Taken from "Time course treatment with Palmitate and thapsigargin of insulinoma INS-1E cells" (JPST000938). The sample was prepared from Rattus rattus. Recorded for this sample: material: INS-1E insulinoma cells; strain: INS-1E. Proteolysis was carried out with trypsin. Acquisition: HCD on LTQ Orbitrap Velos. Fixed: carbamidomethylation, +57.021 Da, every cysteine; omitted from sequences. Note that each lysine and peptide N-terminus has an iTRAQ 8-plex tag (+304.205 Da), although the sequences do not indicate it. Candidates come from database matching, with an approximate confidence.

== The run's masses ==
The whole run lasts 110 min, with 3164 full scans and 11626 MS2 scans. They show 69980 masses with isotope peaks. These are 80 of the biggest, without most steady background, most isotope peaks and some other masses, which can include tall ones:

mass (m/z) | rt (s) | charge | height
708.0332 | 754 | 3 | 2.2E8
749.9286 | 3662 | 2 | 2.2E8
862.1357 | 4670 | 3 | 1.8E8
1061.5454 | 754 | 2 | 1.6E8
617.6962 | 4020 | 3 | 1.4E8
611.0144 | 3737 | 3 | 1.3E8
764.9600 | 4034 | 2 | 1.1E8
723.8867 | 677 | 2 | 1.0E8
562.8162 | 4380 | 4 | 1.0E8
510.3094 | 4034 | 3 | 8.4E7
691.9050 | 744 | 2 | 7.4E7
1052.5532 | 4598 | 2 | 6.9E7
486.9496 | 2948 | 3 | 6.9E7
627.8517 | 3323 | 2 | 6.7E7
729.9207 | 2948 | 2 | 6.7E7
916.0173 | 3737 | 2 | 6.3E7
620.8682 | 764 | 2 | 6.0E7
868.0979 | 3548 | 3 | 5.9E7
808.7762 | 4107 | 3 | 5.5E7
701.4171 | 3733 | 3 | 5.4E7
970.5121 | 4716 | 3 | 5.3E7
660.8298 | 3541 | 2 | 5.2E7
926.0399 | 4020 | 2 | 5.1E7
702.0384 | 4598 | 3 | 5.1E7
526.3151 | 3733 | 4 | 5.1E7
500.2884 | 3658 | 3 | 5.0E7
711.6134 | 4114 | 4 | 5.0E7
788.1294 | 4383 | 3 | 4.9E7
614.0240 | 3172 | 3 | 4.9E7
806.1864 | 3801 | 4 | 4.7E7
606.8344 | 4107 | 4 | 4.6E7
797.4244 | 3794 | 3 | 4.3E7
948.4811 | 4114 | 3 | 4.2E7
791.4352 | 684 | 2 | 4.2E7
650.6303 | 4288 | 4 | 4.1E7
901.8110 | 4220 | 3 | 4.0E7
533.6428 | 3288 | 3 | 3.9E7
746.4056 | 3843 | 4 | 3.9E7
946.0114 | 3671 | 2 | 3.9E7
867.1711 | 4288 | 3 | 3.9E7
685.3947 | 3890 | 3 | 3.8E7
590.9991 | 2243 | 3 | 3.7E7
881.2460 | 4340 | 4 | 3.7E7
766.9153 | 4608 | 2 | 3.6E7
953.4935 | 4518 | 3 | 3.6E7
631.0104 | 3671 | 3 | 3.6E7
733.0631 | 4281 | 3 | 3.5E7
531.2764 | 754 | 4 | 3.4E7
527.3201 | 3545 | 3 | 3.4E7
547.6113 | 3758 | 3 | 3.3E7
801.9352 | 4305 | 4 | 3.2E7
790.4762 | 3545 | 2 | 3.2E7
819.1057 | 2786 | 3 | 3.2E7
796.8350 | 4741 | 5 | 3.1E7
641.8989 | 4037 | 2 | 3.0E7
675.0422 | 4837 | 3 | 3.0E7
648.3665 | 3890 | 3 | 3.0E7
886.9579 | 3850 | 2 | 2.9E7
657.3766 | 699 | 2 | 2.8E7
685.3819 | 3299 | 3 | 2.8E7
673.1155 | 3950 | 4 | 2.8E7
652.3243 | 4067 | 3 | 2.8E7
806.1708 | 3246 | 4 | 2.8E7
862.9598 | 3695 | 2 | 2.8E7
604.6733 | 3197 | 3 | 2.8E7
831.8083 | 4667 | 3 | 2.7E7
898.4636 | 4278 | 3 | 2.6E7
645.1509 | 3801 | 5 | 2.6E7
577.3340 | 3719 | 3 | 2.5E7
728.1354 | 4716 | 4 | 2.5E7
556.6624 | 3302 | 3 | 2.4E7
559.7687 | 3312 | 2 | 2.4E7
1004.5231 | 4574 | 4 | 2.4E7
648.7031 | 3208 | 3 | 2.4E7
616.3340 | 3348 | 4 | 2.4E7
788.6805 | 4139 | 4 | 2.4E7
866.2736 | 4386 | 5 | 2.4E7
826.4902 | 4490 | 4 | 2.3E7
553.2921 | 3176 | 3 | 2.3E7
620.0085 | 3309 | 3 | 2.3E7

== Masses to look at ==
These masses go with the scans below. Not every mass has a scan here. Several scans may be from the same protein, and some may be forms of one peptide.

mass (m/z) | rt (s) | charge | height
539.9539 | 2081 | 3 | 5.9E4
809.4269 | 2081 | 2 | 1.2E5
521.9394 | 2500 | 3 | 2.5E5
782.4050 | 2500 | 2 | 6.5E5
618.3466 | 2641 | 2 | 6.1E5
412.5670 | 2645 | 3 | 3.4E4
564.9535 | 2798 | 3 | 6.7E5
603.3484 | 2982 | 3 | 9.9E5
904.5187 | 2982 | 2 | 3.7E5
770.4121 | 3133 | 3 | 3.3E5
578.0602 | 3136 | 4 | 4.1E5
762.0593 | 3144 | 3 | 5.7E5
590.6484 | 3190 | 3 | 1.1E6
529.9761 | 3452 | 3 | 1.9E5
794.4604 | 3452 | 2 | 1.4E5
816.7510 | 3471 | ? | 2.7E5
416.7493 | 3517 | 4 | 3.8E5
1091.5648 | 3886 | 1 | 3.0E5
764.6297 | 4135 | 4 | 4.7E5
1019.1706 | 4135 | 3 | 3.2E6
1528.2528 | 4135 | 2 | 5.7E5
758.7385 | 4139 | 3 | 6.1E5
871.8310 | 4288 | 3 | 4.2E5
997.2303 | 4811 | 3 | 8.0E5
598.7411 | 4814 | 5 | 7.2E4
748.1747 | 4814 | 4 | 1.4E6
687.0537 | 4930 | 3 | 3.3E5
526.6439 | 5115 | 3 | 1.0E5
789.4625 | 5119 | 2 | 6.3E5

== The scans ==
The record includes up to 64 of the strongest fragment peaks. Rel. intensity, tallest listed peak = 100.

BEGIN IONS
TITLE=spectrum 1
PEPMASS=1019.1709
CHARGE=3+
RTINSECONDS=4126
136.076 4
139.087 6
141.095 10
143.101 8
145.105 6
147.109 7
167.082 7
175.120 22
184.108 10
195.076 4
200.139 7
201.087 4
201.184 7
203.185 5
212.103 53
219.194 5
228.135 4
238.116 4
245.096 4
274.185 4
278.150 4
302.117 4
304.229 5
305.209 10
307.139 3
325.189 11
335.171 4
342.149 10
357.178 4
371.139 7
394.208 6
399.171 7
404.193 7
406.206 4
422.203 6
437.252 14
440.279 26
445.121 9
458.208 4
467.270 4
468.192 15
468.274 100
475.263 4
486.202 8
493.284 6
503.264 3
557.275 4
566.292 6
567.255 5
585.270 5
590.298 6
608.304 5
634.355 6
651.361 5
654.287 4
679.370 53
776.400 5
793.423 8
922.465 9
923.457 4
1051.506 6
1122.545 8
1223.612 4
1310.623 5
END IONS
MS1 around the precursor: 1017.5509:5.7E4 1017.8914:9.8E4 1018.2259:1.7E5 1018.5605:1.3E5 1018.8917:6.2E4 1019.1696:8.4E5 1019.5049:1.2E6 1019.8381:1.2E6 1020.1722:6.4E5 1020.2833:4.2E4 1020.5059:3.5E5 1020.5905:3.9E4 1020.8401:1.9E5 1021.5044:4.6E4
Fragment ions: {"imm. Y": 136.076, "y1": 175.120, "internal PN-CO": 184.108, "internal NL-CO": 200.139, "internal AE": 201.087, "internal PN": 212.103, "internal NL": 228.135, "internal PM[+15.9949]": 245.096, "y2": 274.185, "internal PM[+15.9949]G": 302.117, "whole tag": 305.209, "internal PNL": 325.189, "internal PPM[+15.9949]": 342.149, "internal ENL": 357.178, "internal PPM[+15.9949]G": 399.171, "internal PNPP": 406.206, "y3": 437.252, "a1": 440.279, "b1": 468.274, "internal PPM[+15.9949]GS": 486.202, "y4": 566.292, "internal PPM[+15.9949]GSV": 585.270, "b3": 679.370, "y6": 793.423, "y7": 922.465, "y7 13C": 923.457, "y8": 1051.506, "y9": 1122.545, "y10": 1223.612, "y11": 1310.623}
Interpretation: YPNPPM[+15.9949]GSVSAPNLSTAEENLEYVR (confidence 0.98)
Protein: Crk-like protein (Crkl, Q5U2U2, Rattus norvegicus)

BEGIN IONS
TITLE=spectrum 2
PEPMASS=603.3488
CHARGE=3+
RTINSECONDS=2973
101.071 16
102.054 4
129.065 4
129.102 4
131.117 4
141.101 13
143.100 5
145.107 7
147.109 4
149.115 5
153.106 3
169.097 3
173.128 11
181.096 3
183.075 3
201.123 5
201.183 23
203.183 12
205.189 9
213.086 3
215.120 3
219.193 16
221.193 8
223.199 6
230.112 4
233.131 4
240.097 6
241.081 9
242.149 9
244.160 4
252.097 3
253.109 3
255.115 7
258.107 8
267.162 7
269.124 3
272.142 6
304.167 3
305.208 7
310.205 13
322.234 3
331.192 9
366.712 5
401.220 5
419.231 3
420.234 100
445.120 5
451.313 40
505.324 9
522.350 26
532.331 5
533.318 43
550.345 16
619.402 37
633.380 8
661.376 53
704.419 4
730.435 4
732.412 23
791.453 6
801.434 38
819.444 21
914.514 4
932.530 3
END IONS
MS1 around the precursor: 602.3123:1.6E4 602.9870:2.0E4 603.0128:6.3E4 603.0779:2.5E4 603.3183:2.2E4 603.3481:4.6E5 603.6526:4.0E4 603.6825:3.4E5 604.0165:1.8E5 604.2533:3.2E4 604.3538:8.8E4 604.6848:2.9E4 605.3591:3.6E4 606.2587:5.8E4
Fragment ions: {"imm. Q": 101.071, "imm. E": 102.054, "internal PA-CO": 141.101, "internal PA": 169.097, "internal SL-CO": 173.128, "internal SL": 201.123, "internal QE-CO": 230.112, "internal QE-H2O": 240.097, "internal LQ": 242.149, "internal QE": 258.107, "whole tag": 305.208, "y3^2": 310.205, "b1": 420.234, "y1": 451.313, "a2": 505.324, "y2": 522.350, "b2": 533.318, "y3": 619.402, "a3": 633.380, "b3": 661.376, "a4": 704.419, "y4-H2O": 730.435, "b4": 732.412, "a5": 791.453, "b5-H2O": 801.434, "b5": 819.444, "b6-H2O": 914.514, "b6": 932.530}
Interpretation: DLQASLQEPAK (confidence 0.99)
Protein: Islet cell autoantigen 1 (Ica1, Q63054, Rattus norvegicus)

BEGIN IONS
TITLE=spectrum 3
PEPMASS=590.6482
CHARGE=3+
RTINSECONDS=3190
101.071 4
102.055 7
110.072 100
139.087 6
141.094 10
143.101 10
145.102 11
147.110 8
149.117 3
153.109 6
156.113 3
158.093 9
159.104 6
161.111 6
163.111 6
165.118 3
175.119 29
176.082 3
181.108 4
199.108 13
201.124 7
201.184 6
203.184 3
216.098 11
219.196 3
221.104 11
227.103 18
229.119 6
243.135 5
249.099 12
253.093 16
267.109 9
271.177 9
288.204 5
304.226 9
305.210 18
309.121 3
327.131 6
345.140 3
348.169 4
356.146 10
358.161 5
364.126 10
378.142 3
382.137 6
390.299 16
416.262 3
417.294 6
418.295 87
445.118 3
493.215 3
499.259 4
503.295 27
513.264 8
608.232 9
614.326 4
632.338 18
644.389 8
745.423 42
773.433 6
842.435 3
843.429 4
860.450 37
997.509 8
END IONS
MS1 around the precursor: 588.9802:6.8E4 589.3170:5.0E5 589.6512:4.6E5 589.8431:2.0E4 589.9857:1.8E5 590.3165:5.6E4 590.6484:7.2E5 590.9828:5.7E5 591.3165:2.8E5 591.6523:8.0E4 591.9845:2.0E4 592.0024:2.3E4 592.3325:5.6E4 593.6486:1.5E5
Fragment ions: {"imm. Q": 101.071, "imm. E": 102.055, "imm. H": 110.072, "y1-NH3": 158.093, "y1": 175.119, "internal PE-CO": 199.108, "internal DL-CO": 201.124, "internal SQ": 216.098, "internal PE": 227.103, "internal DL": 229.119, "internal LE": 243.135, "internal EH-H2O": 249.099, "internal HD": 253.093, "internal EH": 267.109, "y2-NH3": 271.177, "y2": 288.204, "whole tag": 305.210, "internal ESQ-H2O": 327.131, "internal ESQ": 345.140, "internal PEE": 356.146, "internal DLE": 358.161, "internal EHD-H2O": 364.126, "internal EHD": 382.137, "a1": 390.299, "y3": 416.262, "b1": 418.295, "y8^2": 499.259, "y4": 503.295, "b6^2": 513.264, "internal PEEHD": 608.232, "y5-H2O": 614.326, "y5": 632.338, "b3": 644.389, "y6": 745.423, "b4": 773.433, "y7-H2O": 842.435, "y7-NH3": 843.429, "y7": 860.450, "y8": 997.509}
Interpretation: IPEEHDLESQIR (confidence 0.99)
Protein: Regulatory associated protein of MTOR, complex 1 (Rptor, D3ZDU2, Rattus norvegicus)

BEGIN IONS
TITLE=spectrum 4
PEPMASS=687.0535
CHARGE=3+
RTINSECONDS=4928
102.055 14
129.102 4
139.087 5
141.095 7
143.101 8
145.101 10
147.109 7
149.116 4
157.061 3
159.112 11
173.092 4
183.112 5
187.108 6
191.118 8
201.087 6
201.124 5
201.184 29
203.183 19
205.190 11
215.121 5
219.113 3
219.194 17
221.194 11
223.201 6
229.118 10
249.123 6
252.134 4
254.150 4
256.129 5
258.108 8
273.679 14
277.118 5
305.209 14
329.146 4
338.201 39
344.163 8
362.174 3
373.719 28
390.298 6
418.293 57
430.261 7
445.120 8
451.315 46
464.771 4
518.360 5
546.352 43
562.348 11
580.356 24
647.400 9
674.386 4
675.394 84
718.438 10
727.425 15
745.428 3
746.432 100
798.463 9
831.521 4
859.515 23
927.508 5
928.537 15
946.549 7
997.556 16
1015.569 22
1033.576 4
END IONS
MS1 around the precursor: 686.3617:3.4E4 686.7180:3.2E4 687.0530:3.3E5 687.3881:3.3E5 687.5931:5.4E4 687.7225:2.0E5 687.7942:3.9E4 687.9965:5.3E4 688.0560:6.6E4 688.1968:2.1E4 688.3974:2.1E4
Fragment ions: {"imm. E": 102.055, "internal SV-CO": 159.112, "internal EA-CO": 173.092, "internal LS-H2O": 183.112, "internal SV": 187.108, "internal AF-CO": 191.118, "internal EA": 201.087, "internal LS": 201.124, "internal AF": 219.113, "internal VE": 229.118, "internal FE-CO": 249.123, "internal QE": 258.108, "internal FE": 277.118, "whole tag": 305.209, "internal QEA": 329.146, "a1": 390.298, "b1": 418.293, "y1": 451.315, "a2": 518.360, "b2": 546.352, "y2-H2O": 562.348, "y2": 580.356, "a3": 647.400, "b3": 675.394, "a4": 718.438, "y3": 727.425, "b4": 746.432, "y4": 798.463, "a5": 831.521, "b5": 859.515, "y5": 927.508, "b6-H2O": 928.537, "b6": 946.549, "b7-H2O": 1015.569, "b7": 1033.576}
Interpretation: LQEALSSVEAFEK (confidence 0.99)
Protein: Trafficking protein particle complex subunit 10 (Trappc10, F1MAQ4, Rattus norvegicus)

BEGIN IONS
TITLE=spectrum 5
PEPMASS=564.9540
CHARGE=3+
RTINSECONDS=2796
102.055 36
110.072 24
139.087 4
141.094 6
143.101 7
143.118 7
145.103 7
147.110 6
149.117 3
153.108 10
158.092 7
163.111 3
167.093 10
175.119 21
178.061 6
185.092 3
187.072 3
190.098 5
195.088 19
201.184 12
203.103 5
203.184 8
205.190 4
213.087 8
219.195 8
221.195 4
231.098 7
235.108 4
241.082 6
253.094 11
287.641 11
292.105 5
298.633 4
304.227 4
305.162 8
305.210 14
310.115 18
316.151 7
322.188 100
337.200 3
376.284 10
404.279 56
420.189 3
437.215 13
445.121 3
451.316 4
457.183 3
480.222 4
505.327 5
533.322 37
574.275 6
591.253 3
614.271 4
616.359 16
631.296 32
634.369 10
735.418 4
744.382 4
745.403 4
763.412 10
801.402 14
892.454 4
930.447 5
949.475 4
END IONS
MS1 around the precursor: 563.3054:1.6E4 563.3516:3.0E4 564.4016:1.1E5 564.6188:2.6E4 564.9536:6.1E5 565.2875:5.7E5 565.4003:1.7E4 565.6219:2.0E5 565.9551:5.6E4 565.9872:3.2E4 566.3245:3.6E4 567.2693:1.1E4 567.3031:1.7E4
Fragment ions: {"imm. E": 102.055, "imm. H": 110.072, "y1-NH3": 158.092, "internal GH-CO": 167.093, "y1": 175.119, "internal EG": 187.072, "internal GH": 195.088, "internal ET-CO": 203.103, "internal ET-H2O": 213.087, "internal ET": 231.098, "internal HD": 253.094, "y4^2": 287.641, "y2-NH3": 305.162, "whole tag": 305.210, "internal GHD": 310.115, "y5^2": 316.151, "y2": 322.188, "a1": 376.284, "b1": 404.279, "y3-NH3": 420.189, "y3": 437.215, "internal GHDF": 457.183, "a2": 505.327, "b2": 533.322, "y4": 574.275, "y5-NH3": 614.271, "b3-H2O": 616.359, "y5": 631.296, "b3": 634.369, "a4": 735.418, "y6": 744.382, "b4-H2O": 745.403, "b4": 763.412, "y7": 801.402, "b5": 892.454, "y8": 930.447, "b6": 949.475}
Interpretation: VETEEGIGHDFR (confidence 0.99)
Protein: Neurobeachin-like 2 (Nbeal2, A0A8I6A0G8, Rattus norvegicus)

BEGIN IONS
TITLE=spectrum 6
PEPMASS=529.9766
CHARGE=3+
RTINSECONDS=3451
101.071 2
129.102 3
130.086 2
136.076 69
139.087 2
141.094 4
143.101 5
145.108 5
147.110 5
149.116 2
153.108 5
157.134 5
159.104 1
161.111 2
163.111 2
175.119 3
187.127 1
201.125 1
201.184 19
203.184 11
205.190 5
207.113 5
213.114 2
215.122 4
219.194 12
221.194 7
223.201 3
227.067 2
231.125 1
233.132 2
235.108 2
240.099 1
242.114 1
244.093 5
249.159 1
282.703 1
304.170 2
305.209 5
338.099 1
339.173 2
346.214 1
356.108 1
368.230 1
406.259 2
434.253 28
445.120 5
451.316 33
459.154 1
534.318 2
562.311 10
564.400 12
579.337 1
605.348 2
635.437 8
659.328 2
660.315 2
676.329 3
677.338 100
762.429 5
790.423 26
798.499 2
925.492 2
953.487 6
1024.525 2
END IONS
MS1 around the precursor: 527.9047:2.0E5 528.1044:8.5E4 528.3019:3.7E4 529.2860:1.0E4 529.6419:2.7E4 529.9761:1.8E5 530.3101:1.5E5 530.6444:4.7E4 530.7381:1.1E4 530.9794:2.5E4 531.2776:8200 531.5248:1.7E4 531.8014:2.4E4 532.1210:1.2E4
Fragment ions: {"imm. Q": 101.071, "imm. Y": 136.076, "internal YA-CO": 207.113, "internal YA": 235.108, "internal QD": 244.093, "y2^2": 282.703, "whole tag": 305.209, "a1": 406.259, "b1": 434.253, "y1": 451.316, "a2": 534.318, "b2": 562.311, "y2": 564.400, "y3": 635.437, "b3-H2O": 659.328, "b3-NH3": 660.315, "b3": 677.338, "a4": 762.429, "b4": 790.423, "y4": 798.499, "a5": 925.492, "b5": 953.487, "b6": 1024.525}
Interpretation: EQDLYALK (confidence 0.99)
Protein: LysM and putative peptidoglycan-binding domain-containing protein 4 (Lysmd4, M0R4W5, Rattus norvegicus)

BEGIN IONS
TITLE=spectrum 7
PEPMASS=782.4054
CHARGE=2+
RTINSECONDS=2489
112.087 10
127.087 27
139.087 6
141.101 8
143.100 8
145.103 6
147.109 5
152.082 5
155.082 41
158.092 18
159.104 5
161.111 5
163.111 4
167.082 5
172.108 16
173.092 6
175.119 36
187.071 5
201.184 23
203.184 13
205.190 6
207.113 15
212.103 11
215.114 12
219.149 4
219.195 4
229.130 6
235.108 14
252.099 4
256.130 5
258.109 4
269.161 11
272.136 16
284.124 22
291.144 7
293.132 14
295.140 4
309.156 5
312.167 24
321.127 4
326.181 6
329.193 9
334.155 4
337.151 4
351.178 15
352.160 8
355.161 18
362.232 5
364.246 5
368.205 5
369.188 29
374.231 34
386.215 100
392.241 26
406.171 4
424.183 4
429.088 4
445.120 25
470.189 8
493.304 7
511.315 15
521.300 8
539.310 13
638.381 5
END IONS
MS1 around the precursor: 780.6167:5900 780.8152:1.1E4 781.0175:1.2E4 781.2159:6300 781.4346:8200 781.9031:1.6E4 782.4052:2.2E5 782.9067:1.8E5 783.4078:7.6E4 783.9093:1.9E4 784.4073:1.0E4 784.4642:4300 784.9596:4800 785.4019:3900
Fragment ions: {"imm. R-NH3": 112.087, "y1-NH3": 158.092, "y1": 175.119, "internal GPG": 212.103, "y2-NH3": 215.114, "internal GEA": 258.109, "internal PGE": 284.124, "y3-NH3": 312.167, "y3": 329.193, "internal APGE": 355.161, "a1": 364.246, "y4-H2O": 368.205, "y4-NH3": 369.188, "y4": 386.215, "b1": 392.241, "internal PGEAD": 470.189, "a2": 511.315, "b2-H2O": 521.300, "b2": 539.310, "b3": 638.381}
Interpretation: SFVAPGEADGPGR (confidence 0.99)
Protein: Centrosomal protein 170B (Cep170b, D4A1G8, Rattus norvegicus)

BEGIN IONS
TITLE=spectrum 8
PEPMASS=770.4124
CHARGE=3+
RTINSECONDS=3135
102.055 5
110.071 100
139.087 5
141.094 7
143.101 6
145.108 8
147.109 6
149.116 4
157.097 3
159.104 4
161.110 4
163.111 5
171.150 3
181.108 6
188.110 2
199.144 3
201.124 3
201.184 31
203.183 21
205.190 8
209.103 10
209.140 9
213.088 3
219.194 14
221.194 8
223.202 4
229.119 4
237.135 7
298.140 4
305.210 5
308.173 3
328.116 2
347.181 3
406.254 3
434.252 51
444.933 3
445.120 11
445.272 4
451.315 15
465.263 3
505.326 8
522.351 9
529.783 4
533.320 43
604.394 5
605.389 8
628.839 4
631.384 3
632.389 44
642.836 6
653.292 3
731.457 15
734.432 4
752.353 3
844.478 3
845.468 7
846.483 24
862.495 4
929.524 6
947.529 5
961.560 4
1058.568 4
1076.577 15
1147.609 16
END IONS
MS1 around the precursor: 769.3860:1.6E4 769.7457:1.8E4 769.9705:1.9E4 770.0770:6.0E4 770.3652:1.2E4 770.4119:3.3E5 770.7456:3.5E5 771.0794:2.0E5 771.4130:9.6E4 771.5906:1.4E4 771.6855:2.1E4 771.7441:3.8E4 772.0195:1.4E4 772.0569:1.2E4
Fragment ions: {"imm. E": 102.055, "imm. H": 110.071, "internal VV-CO": 171.150, "internal AH-CO": 181.108, "internal VV": 199.144, "internal AH": 209.103, "internal HV-CO": 209.140, "internal HV": 237.135, "whole tag": 305.210, "internal AHV": 308.173, "a1": 406.254, "b1": 434.252, "y1": 451.315, "a2": 505.326, "y2": 522.351, "b2": 533.320, "a3": 604.394, "y3-CH4SO": 605.389, "b3": 632.389, "b9^2": 642.836, "b4": 731.457, "y4-CH4SO": 734.432, "b5": 846.483, "y5-CH4SO": 862.495, "b6-H2O": 929.524, "b6": 947.529, "y6-CH4SO": 961.560, "b7-H2O": 1058.568, "b7": 1076.577, "b8": 1147.609}
Interpretation: EVVVDTEAHVQEM[+15.9949]AK (confidence 0.99)
Protein: Family with sequence similarity 185, member A (Fam185a, A0A8I6A565, Rattus norvegicus)

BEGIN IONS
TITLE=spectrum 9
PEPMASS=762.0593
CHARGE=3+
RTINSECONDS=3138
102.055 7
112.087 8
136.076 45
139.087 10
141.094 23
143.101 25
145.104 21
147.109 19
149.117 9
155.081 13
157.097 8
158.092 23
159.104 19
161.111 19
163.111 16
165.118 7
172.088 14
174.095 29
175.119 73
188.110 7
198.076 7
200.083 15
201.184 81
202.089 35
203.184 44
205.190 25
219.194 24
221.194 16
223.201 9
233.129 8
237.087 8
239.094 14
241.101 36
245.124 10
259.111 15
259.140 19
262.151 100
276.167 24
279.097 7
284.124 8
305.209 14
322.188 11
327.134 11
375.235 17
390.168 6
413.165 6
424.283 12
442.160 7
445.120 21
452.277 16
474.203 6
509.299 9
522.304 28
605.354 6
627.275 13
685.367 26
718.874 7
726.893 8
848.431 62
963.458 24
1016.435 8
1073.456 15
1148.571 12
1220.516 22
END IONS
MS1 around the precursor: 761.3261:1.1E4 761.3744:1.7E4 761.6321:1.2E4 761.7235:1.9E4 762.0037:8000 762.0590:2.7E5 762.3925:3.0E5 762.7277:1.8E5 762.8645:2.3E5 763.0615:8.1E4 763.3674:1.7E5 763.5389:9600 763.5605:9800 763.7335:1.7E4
Fragment ions: no ion series assigned
Interpretation: no peptide assigned

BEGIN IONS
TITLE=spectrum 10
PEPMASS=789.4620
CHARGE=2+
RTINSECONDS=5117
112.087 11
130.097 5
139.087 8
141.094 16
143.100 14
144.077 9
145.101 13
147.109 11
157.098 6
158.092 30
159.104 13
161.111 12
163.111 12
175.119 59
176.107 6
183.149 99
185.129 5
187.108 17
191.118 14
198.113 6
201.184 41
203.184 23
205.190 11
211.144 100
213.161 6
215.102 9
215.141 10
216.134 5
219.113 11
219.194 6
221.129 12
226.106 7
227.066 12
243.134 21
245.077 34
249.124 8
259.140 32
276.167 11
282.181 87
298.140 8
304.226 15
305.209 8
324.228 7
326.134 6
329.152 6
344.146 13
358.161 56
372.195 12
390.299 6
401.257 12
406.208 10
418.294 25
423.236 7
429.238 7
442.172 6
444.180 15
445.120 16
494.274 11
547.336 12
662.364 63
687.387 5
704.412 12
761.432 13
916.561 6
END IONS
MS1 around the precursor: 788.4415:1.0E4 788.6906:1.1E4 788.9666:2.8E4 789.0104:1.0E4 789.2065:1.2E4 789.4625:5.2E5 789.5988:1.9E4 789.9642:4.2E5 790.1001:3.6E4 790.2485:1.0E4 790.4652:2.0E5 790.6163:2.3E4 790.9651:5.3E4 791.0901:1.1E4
Fragment ions: {"imm. R-NH3": 112.087, "y1-NH3": 158.092, "y1": 175.119, "y2-NH3": 259.140, "y2": 276.167, "internal PLA": 282.181, "whole tag": 305.209, "internal LPL": 324.228, "internal EDV-H2O": 326.134, "internal EDV": 344.146, "a1": 390.299, "y3-NH3": 406.208, "b1": 418.294, "y3": 423.236, "y4": 494.274, "b2": 547.336, "b3": 662.364, "y6-NH3": 687.387, "y6": 704.412, "b4": 761.432, "y8": 916.561}
Interpretation: LEDVLPLAFTR (confidence 0.99)
Protein: Heterochromatin protein 1-binding protein 3 (Hp1bp3, Q6P747, Rattus norvegicus)

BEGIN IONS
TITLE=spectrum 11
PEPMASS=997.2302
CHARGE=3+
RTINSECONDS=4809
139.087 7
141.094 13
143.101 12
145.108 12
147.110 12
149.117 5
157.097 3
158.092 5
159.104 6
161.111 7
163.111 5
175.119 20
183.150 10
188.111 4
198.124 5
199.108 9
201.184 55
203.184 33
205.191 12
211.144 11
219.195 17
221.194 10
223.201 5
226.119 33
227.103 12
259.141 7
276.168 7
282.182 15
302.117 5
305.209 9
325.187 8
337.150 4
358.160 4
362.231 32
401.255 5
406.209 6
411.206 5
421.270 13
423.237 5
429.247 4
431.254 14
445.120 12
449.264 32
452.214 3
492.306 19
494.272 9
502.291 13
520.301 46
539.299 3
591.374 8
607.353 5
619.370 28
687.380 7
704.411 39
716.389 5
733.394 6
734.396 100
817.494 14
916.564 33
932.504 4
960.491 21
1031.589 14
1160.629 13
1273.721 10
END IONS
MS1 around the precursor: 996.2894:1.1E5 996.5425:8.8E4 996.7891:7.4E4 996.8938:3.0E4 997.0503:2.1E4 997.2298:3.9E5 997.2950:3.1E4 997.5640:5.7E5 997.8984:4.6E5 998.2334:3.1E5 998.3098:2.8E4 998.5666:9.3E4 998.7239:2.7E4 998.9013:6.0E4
Against scan 10, this peptide measures about 1411.76 Da heavier. Shared peaks include that scan's y1, y2, y3, y4, y6 and y8.
Fragment ions: {"y1-NH3": 158.092, "y1": 175.119, "internal LP-CO": 183.150, "internal PQ-CO": 198.124, "internal PE-CO": 199.108, "internal LP": 211.144, "internal PQ": 226.119, "internal PE": 227.103, "y2-NH3": 259.141, "y2": 276.168, "internal PLA": 282.182, "whole tag": 305.209, "internal PQV": 325.187, "internal LED": 358.160, "b1": 362.231, "y3-NH3": 406.209, "a2": 421.270, "y3": 423.237, "internal PLAF": 429.247, "b2-H2O": 431.254, "b2": 449.264, "internal PEPQ": 452.214, "a3": 492.306, "y4": 494.272, "b3-H2O": 502.291, "b3": 520.301, "a4": 591.374, "y5": 607.353, "b4": 619.370, "y6-NH3": 687.380, "y6": 704.411, "b5-H2O": 716.389, "b5": 734.396, "y7": 817.494, "y8": 916.564, "a7": 932.504, "b7": 960.491, "y9": 1031.589, "y10": 1160.629, "y11": 1273.721}
Interpretation: GSAVDPEPQVKLEDVLPLAFTR (confidence 0.99)
Protein: Heterochromatin protein 1-binding protein 3 (Hp1bp3, Q6P747, Rattus norvegicus)

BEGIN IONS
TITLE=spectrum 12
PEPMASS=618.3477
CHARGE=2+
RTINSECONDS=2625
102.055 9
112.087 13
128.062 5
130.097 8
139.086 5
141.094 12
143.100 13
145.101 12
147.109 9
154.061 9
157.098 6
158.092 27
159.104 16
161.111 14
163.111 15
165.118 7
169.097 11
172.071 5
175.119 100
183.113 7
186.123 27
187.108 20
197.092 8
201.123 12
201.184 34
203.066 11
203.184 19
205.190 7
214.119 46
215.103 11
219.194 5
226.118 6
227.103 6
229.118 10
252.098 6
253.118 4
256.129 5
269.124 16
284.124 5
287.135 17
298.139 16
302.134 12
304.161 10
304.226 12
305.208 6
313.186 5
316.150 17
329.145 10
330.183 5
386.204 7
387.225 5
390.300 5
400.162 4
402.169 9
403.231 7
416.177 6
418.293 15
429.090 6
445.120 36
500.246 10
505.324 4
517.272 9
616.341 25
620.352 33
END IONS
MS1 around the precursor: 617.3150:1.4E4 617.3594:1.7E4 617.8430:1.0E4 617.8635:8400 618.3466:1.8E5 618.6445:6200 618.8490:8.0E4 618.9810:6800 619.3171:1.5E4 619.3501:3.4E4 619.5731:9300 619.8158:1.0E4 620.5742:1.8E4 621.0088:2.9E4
Fragment ions: {"imm. E": 102.055, "imm. R-NH3": 112.087, "y1-NH3": 158.092, "y1": 175.119, "internal SDV-H2O": 284.124, "y2-NH3": 287.135, "internal SDV": 302.134, "y2": 304.161, "whole tag": 305.208, "internal VNV": 313.186, "internal DVN": 329.145, "y3-NH3": 386.204, "a1": 390.300, "y3": 403.231, "internal SDVN": 416.177, "b1": 418.293, "y4-NH3": 500.246, "b2": 505.324, "y4": 517.272, "y5": 616.341, "b3": 620.352}
Interpretation: LSDVNVER (confidence 0.99)
Protein: Helicase with zinc finger (Helz, A0A8I6AMR5, Rattus norvegicus)

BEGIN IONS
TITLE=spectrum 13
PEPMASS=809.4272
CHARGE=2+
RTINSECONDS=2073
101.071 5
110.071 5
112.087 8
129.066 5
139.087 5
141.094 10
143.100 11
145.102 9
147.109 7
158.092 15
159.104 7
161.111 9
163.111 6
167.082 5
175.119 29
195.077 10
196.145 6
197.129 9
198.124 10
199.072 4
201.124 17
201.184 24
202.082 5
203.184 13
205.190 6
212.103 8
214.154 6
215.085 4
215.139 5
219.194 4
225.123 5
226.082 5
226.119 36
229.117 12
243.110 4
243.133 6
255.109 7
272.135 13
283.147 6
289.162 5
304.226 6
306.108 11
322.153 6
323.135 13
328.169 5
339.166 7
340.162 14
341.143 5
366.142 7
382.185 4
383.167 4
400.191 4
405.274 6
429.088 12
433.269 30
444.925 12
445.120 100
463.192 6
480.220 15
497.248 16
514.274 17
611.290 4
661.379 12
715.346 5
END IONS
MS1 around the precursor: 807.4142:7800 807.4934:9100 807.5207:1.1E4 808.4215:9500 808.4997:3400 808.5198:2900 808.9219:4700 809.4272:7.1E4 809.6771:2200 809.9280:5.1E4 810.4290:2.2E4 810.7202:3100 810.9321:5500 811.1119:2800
Fragment ions: {"imm. Q": 101.071, "imm. R-NH3": 112.087, "y1-NH3": 158.092, "y1": 175.119, "y2-NH3": 272.135, "y2": 289.162, "internal NPQ": 340.162, "y3-NH3": 400.191, "a1": 405.274, "b1": 433.269, "y4-NH3": 497.248, "y4": 514.274, "y5-NH3": 611.290, "b3": 661.379, "y6": 715.346}
Interpretation: QIDLESNPQNR (confidence 0.99)
Protein: Helicase with zinc finger (Helz, A0A8I6AMR5, Rattus norvegicus)

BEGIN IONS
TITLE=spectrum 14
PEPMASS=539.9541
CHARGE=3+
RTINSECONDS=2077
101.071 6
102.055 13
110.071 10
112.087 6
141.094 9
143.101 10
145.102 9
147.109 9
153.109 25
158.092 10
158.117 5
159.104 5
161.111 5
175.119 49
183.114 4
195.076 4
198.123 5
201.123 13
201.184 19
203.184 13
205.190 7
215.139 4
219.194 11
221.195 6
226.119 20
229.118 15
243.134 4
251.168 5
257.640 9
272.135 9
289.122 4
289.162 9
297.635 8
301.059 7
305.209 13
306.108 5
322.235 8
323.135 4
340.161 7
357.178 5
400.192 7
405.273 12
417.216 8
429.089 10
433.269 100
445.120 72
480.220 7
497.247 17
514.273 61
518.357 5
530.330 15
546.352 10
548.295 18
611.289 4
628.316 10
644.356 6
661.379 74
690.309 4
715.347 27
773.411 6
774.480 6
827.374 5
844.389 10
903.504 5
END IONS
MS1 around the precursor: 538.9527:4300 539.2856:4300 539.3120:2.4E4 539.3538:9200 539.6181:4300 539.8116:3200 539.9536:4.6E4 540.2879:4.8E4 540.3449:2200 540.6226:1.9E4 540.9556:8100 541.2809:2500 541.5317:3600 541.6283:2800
The same neutral mass as scan 13, in a different charge state and at about the same time. Shared peaks include that scan's b1, b3, y1, y2, y4 and y6.
Fragment ions: {"imm. Q": 101.071, "imm. E": 102.055, "imm. R-NH3": 112.087, "y1-NH3": 158.092, "y1": 175.119, "internal PQ-CO": 198.123, "internal ID-CO": 201.123, "internal LE-CO": 215.139, "internal PQ": 226.119, "internal ID": 229.118, "internal LE": 243.134, "y4^2": 257.640, "y2-NH3": 272.135, "y2": 289.162, "whole tag": 305.209, "internal NPQ": 340.161, "y3-NH3": 400.192, "a1": 405.273, "y3": 417.216, "b1": 433.269, "y4-NH3": 497.247, "y4": 514.273, "a2": 518.357, "b2": 546.352, "y5-NH3": 611.289, "y5": 628.316, "b3-NH3": 644.356, "b3": 661.379, "y6": 715.347, "y7-NH3": 827.374, "y7": 844.389, "b5": 903.504}
Interpretation: QIDLESNPQNR (confidence 0.99)
Protein: Helicase with zinc finger (Helz, A0A8I6AMR5, Rattus norvegicus)

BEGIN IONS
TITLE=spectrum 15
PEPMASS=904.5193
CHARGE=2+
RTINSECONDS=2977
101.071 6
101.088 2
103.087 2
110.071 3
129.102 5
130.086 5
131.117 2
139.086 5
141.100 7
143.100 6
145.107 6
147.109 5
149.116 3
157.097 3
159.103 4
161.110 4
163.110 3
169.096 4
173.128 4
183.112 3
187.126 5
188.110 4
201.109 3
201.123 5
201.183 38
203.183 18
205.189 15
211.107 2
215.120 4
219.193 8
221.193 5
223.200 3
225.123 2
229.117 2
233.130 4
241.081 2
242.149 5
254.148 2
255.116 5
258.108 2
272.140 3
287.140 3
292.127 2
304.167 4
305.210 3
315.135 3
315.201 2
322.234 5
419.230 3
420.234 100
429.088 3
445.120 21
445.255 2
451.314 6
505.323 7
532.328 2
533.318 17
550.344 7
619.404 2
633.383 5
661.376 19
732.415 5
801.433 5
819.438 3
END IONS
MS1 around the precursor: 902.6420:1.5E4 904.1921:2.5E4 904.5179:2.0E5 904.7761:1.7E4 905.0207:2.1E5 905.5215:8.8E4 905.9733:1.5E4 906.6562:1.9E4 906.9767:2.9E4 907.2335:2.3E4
The same neutral mass as scan 2, in a different charge state and at about the same time. The peaks in common include scan 2's b1, b2, b3, b4, b5, y1 and y3.
Fragment ions: {"imm. Q": 101.071, "whole tag": 305.210, "b1": 420.234, "y1": 451.314, "a2": 505.323, "b2": 533.318, "y3": 619.404, "a3": 633.383, "b3": 661.376, "b4": 732.415, "b5-H2O": 801.433, "b5": 819.438}
Interpretation: DLQASLQEPAK (confidence 0.99)
Protein: Islet cell autoantigen 1 (Ica1, Q63054, Rattus norvegicus)

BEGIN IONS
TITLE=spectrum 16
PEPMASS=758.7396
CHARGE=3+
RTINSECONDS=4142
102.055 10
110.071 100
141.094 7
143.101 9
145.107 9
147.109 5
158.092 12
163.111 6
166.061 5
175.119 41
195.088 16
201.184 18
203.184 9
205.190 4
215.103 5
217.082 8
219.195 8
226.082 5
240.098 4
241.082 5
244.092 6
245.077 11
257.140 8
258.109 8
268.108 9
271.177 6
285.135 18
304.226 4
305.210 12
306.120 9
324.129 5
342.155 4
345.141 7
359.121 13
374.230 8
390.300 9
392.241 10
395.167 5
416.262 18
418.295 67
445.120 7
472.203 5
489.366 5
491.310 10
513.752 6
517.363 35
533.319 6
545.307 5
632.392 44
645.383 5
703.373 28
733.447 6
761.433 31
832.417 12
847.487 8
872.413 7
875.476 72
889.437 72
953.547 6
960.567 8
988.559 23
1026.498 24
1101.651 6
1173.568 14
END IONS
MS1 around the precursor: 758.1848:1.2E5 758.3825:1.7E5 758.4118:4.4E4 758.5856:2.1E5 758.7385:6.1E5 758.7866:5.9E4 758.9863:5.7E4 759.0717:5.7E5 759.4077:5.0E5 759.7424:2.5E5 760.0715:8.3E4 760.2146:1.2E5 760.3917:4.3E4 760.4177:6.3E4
Fragment ions: {"imm. E": 102.055, "imm. H": 110.071, "y1-NH3": 158.092, "y1": 175.119, "internal HG": 195.088, "internal VD": 215.103, "internal SE": 217.082, "internal EN-H2O": 226.082, "internal EQ-H2O": 240.098, "internal EN": 244.092, "internal DE": 245.077, "internal FH-CO": 257.140, "internal EQ": 258.109, "y2-NH3": 271.177, "internal FH": 285.135, "whole tag": 305.210, "internal HGE-H2O": 306.120, "internal HGE": 324.129, "internal FHG": 342.155, "internal SEQ": 345.141, "internal DEN": 359.121, "a1": 390.300, "internal HGEA": 395.167, "y3": 416.262, "b1": 418.295, "internal DENL": 472.203, "a2": 489.366, "y9^2": 513.752, "b2": 517.363, "y4": 545.307, "b3": 632.392, "y6": 703.373, "a4": 733.447, "b4": 761.433, "y7": 832.417, "a5": 847.487, "y8-NH3": 872.413, "b5": 875.476, "y8": 889.437, "a6": 960.567, "b6": 988.559, "y9": 1026.498, "b7": 1101.651, "y10": 1173.568}
Interpretation: LVDENLLFHGEASEQLR (confidence 0.99)
Protein: Hexokinase-4 (Gck, P17712, Rattus norvegicus)

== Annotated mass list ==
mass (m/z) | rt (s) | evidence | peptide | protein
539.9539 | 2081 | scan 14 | QIDLESNPQNR | Helz
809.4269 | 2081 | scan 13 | QIDLESNPQNR | Helz
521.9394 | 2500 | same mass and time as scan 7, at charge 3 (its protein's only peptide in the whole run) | SFVAPGEADGPGR | Cep170b (rests on one peptide)
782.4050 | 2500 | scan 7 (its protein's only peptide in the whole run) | SFVAPGEADGPGR | Cep170b (rests on one peptide)
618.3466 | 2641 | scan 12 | LSDVNVER | Helz
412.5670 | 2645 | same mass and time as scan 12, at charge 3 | LSDVNVER | Helz
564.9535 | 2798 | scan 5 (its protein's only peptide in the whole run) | VETEEGIGHDFR | Nbeal2 (rests on one peptide)
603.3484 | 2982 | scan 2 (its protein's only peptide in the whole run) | DLQASLQEPAK | Ica1 (rests on one peptide)
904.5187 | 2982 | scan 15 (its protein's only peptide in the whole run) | DLQASLQEPAK | Ica1 (rests on one peptide)
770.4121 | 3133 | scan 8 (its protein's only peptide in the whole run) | EVVVDTEAHVQEM[+15.9949]AK | Fam185a (rests on one peptide)
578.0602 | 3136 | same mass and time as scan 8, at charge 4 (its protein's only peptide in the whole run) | EVVVDTEAHVQEM[+15.9949]AK | Fam185a (rests on one peptide)
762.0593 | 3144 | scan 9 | unassigned | -
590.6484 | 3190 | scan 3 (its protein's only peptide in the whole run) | IPEEHDLESQIR | Rptor (rests on one peptide)
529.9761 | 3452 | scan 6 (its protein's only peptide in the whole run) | EQDLYALK | Lysmd4 (rests on one peptide)
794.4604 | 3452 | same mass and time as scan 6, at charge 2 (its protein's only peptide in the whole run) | EQDLYALK | Lysmd4 (rests on one peptide)
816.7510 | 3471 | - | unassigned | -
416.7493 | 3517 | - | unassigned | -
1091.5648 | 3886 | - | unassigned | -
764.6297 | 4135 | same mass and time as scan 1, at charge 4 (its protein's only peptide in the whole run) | YPNPPM[+15.9949]GSVSAPNLSTAEENLEYVR | Crkl (rests on one peptide)
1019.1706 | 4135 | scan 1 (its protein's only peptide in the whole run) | YPNPPM[+15.9949]GSVSAPNLSTAEENLEYVR | Crkl (rests on one peptide)
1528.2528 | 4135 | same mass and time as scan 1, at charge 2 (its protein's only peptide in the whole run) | YPNPPM[+15.9949]GSVSAPNLSTAEENLEYVR | Crkl (rests on one peptide)
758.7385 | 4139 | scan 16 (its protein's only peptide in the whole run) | LVDENLLFHGEASEQLR | Gck (rests on one peptide)
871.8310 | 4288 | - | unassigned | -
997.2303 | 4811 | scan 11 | GSAVDPEPQVKLEDVLPLAFTR | Hp1bp3
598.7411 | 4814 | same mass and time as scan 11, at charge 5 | GSAVDPEPQVKLEDVLPLAFTR | Hp1bp3
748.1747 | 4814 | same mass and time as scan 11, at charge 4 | GSAVDPEPQVKLEDVLPLAFTR | Hp1bp3
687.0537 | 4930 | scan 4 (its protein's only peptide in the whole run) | LQEALSSVEAFEK | Trappc10 (rests on one peptide)
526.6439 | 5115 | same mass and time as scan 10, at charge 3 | LEDVLPLAFTR | Hp1bp3
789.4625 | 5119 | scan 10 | LEDVLPLAFTR | Hp1bp3

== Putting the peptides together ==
- Scans 10 and 11: 2 peptides of Heterochromatin protein 1-binding protein 3 (Hp1bp3, Q6P747, Rattus norvegicus). These scans cover residues 246-267 of its 553 residues.
- Scans 12, 13 and 14: 2 peptides of Helicase with zinc finger (Helz, A0A8I6AMR5, Rattus norvegicus). These scans cover residues 989-996 and 1323-1333 of its 1980 residues.